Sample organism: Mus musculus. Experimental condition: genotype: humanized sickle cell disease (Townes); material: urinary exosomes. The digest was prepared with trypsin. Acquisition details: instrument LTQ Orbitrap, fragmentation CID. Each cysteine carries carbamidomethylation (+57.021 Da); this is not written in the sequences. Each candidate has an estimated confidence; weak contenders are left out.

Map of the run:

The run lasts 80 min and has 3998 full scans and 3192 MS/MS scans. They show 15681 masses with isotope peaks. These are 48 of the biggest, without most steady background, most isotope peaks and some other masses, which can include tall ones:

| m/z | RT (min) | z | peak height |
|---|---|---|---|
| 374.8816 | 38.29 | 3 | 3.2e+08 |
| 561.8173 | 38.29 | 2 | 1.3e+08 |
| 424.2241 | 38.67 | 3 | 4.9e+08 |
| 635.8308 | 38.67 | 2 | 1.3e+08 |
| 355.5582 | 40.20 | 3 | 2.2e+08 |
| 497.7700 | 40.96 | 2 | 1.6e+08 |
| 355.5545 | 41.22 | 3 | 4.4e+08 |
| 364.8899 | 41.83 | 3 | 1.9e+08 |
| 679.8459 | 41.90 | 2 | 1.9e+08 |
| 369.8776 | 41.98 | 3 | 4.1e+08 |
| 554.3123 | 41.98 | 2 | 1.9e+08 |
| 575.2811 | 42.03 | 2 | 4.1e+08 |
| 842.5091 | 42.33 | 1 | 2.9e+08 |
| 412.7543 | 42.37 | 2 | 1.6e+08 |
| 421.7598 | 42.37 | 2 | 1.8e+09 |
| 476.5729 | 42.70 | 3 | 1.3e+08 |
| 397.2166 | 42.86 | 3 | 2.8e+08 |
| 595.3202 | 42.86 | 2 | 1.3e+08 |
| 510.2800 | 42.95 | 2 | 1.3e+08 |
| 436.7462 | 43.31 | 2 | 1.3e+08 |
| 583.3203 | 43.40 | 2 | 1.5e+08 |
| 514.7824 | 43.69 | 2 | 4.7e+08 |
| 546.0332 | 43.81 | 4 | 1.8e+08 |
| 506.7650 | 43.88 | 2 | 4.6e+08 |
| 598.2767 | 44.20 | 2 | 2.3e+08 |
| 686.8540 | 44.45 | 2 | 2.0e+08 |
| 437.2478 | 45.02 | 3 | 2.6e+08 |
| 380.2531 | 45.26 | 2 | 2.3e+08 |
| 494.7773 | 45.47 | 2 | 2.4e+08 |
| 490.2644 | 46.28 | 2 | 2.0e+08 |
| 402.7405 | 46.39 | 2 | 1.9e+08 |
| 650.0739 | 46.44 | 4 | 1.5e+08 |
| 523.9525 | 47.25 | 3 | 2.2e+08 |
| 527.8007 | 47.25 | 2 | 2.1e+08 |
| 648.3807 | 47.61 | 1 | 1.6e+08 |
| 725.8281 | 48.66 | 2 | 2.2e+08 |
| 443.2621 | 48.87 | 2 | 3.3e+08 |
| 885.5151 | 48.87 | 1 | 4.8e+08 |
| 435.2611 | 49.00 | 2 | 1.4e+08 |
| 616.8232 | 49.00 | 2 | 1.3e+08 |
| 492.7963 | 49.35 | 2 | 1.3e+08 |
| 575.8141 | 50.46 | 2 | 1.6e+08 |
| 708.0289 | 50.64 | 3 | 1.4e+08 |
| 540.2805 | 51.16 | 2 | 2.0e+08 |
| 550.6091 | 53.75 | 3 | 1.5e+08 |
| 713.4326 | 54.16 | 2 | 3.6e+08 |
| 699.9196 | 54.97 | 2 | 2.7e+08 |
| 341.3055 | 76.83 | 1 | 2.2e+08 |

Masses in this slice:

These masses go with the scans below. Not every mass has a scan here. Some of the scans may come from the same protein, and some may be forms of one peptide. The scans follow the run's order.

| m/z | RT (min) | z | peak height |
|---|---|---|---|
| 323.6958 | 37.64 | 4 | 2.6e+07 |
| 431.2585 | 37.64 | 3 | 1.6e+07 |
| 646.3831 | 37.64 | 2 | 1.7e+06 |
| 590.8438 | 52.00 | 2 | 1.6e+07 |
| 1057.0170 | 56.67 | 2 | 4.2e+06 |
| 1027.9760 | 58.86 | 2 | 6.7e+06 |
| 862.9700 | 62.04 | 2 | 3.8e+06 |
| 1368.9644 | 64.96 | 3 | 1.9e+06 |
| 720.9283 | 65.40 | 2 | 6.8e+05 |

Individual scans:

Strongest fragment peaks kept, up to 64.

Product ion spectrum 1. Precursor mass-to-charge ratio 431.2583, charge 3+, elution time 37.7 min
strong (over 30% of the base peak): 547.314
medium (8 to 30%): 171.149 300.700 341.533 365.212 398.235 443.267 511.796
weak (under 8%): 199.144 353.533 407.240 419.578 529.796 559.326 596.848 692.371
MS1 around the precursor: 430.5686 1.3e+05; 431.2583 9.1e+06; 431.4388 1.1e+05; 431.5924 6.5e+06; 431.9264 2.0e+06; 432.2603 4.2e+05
Candidate: VVAHGVEVAVRR 99%
Protein: Mucin-2 (Fcgbp, E9Q9C6)
Ions assigned: {"171.149": "a2", "199.144": "b2", "300.700": "y5^2", "341.533": "y9^3", "365.212": "y10^3", "398.235": "y11^3", "407.240": "b4", "443.267": "y8^2", "511.796": "y9^2", "547.314": "y10^2", "559.326": "b11^2", "596.848": "y11^2", "692.371": "b7"}

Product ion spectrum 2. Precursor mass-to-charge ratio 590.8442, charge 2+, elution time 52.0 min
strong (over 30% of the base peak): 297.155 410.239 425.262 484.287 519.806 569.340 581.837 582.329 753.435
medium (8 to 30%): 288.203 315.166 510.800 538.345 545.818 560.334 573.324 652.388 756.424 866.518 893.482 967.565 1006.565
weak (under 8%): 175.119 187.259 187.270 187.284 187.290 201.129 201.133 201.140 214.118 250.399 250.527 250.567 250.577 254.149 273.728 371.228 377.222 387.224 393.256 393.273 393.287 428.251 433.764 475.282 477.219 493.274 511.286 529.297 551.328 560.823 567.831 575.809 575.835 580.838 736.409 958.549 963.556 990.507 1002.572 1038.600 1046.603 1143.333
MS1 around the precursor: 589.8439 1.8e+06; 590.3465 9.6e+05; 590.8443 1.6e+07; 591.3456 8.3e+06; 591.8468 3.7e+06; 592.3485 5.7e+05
Candidate: [Carbamyl]-VATITNIHLR 85%
Protein: Sucrase-isomaltase, intestinal (Mgam, A0A571BF69)
Ions assigned: {"175.119": "y1", "214.118": "b2", "288.203": "y2", "297.155": "b3-18", "315.166": "b3", "377.222": "y6^2", "387.224": "internal ATIT", "410.239": "b4-18", "425.262": "y3", "428.251": "b4", "433.764": "y7^2", "475.282": "y8-18^2", "484.287": "y8^2", "510.800": "y9-18^2", "511.286": "b5-18", "519.806": "y9^2", "529.297": "b5", "538.345": "y4", "581.837": "p-18^2", "582.329": "p-17^2", "652.388": "y5", "736.409": "y6-17", "753.435": "y6", "756.424": "b7", "866.518": "y7", "893.482": "b8", "967.565": "y8", "1006.565": "b9", "1038.600": "y9"}

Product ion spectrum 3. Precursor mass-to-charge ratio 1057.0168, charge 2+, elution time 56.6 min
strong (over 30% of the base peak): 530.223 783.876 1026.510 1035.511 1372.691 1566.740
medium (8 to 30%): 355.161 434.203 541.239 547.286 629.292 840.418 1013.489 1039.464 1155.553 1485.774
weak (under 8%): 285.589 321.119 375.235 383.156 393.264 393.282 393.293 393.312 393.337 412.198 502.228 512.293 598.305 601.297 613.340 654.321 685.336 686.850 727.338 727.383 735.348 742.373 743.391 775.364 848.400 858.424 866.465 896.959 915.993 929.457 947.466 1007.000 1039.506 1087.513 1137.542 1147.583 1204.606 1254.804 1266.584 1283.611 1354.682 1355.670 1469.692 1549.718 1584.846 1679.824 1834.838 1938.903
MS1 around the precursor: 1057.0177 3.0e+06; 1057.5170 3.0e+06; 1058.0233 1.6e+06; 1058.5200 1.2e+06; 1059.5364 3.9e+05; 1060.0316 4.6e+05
Candidate: [Carbamyl]-GGYILPWQEPAMNTHLSR 80%
Protein: Sucrase-isomaltase, intestinal (Mgam, A0A571BF69), if the peptide is right
Ions assigned: {"321.119": "b3", "355.161": "internal QEP", "375.235": "y3", "412.198": "internal PWQ", "434.203": "b4", "512.293": "y4", "541.239": "internal PWQE", "547.286": "b5", "613.340": "y5", "727.383": "y6", "735.348": "y12^2", "775.364": "y13-17^2", "783.876": "y13^2", "840.418": "y14^2", "858.424": "y7", "896.959": "y15^2", "929.457": "y8", "1007.000": "y17^2", "1026.510": "y9", "1087.513": "b9", "1137.542": "y10-18", "1155.553": "y10", "1266.584": "y11-17", "1283.611": "y11", "1469.692": "y12", "1549.718": "y13-17", "1566.740": "y13", "1679.824": "y14", "1834.838": "b16-17", "1938.903": "b17"}

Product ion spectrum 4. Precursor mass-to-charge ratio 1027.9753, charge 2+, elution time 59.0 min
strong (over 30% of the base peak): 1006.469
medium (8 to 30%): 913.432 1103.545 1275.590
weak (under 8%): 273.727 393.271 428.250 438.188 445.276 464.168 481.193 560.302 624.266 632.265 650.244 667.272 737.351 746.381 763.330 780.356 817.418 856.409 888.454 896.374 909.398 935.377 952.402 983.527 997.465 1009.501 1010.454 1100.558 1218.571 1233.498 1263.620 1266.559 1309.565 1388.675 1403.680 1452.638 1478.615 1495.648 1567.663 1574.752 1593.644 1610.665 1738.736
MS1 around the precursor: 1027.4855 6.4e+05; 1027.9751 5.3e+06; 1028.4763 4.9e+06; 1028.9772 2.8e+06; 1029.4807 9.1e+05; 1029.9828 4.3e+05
Candidate: [Carbamyl]-WGGHWLGDNTAAWDQLGK 75%
Protein: Sucrase-isomaltase, intestinal (Mgam, A0A571BF69), if the peptide is right
Ions assigned: {"428.250": "y4-17", "438.188": "internal GGHW", "445.276": "y4", "481.193": "b4", "560.302": "y5", "667.272": "b5", "746.381": "y6", "780.356": "b6", "817.418": "y7", "856.409": "y15^2", "888.454": "y8", "913.432": "y17^2", "952.402": "b8", "1103.545": "y10", "1218.571": "y11", "1275.590": "y12", "1309.565": "b12", "1388.675": "y13", "1478.615": "b13-17", "1495.648": "b13", "1574.752": "y14", "1593.644": "b14-17", "1610.665": "b14", "1738.736": "b15"}

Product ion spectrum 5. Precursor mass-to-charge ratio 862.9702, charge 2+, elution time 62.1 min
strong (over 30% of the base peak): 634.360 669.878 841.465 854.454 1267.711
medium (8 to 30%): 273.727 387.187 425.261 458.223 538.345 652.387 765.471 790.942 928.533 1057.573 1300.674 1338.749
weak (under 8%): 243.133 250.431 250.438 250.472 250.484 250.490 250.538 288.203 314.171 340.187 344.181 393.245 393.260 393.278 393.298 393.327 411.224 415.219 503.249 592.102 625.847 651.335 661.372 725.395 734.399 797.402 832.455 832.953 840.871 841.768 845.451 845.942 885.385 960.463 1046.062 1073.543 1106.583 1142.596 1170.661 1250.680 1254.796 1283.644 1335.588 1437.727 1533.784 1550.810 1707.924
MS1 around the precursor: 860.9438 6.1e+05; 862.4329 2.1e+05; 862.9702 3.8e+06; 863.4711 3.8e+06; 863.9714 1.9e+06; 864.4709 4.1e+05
Candidate: [Carbamyl]-TLEAPLEYINLHIR 85%
Protein: Sucrase-isomaltase, intestinal (Mgam, A0A571BF69)
Ions assigned: {"243.133": "internal LE", "288.203": "y2", "314.171": "internal LEA", "340.187": "internal PLE", "387.187": "b3", "411.224": "internal LEAP", "425.261": "y3", "458.223": "b4", "503.249": "internal PLEY", "538.345": "y4", "625.847": "y10-17^2", "634.360": "y10^2", "652.387": "y5", "669.878": "y11^2", "725.395": "y12-18^2", "734.399": "y12^2", "765.471": "y6", "790.942": "y13^2", "797.402": "b7", "854.454": "p-17^2", "928.533": "y7", "960.463": "b8", "1057.573": "y8", "1073.543": "b9", "1170.661": "y9", "1250.680": "y10-17", "1267.711": "y10", "1283.644": "b11-17", "1300.674": "b11", "1338.749": "y11", "1437.727": "b12", "1533.784": "b13-17", "1550.810": "b13"}

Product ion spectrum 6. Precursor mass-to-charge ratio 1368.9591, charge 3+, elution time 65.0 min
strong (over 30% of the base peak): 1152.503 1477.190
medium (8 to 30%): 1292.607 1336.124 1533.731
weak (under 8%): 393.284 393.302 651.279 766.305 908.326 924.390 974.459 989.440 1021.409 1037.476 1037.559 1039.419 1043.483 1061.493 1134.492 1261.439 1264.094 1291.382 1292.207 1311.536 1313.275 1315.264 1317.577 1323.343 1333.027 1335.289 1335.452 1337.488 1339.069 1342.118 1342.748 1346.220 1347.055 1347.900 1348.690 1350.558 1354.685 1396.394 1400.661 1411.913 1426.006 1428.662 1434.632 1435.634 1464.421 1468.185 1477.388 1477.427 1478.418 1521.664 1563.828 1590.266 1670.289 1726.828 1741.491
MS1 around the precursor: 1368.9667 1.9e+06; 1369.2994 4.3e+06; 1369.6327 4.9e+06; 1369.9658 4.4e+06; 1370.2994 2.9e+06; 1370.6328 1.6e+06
Candidate: DCVYDLCLLPGQSGPLCDALAAYAAACQAAGGTVHPWR 60%
Protein: Mucin-2 (Fcgbp, E9Q9C6), if the peptide is right
Ions assigned: {"766.305": "b6", "908.326": "b7-18", "1021.409": "b8-18", "1039.419": "b8", "1134.492": "b9-18", "1152.503": "b9", "1264.094": "y24^2", "1292.607": "y25^2", "1336.124": "y26^2", "1428.662": "y28^2", "1434.632": "b12", "1435.634": "b12+i", "1468.185": "y29-18^2", "1477.190": "y29^2", "1521.664": "b13", "1533.731": "y30^2", "1590.266": "y31^2", "1670.289": "y32^2", "1726.828": "y33^2"}

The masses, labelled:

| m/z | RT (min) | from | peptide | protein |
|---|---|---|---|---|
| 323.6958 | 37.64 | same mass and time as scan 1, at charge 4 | VVAHGVEVAVRR | Fcgbp |
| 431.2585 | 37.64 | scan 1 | VVAHGVEVAVRR | Fcgbp |
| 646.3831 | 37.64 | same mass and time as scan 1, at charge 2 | VVAHGVEVAVRR | Fcgbp |
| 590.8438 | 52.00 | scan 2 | [Carbamyl]-VATITNIHLR | Mgam |
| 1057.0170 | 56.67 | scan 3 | [Carbamyl]-GGYILPWQEPAMNTHLSR (uncertain) | Mgam, if the peptide is right |
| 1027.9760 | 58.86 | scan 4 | [Carbamyl]-WGGHWLGDNTAAWDQLGK (uncertain) | Mgam, if the peptide is right |
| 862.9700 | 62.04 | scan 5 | [Carbamyl]-TLEAPLEYINLHIR | Mgam |
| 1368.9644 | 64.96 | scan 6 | DCVYDLCLLPGQSGPLCDALAAYAAACQAAGGTVHPWR (uncertain) | Fcgbp, if the peptide is right |
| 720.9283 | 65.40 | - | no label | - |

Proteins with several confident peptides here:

- Scans 2 and 5: 2 peptides of Sucrase-isomaltase, intestinal (Mgam, A0A571BF69). These scans cover residues 910-919 and 3462-3475 of its 3616 residues. Scans 3 and 4 may belong here too.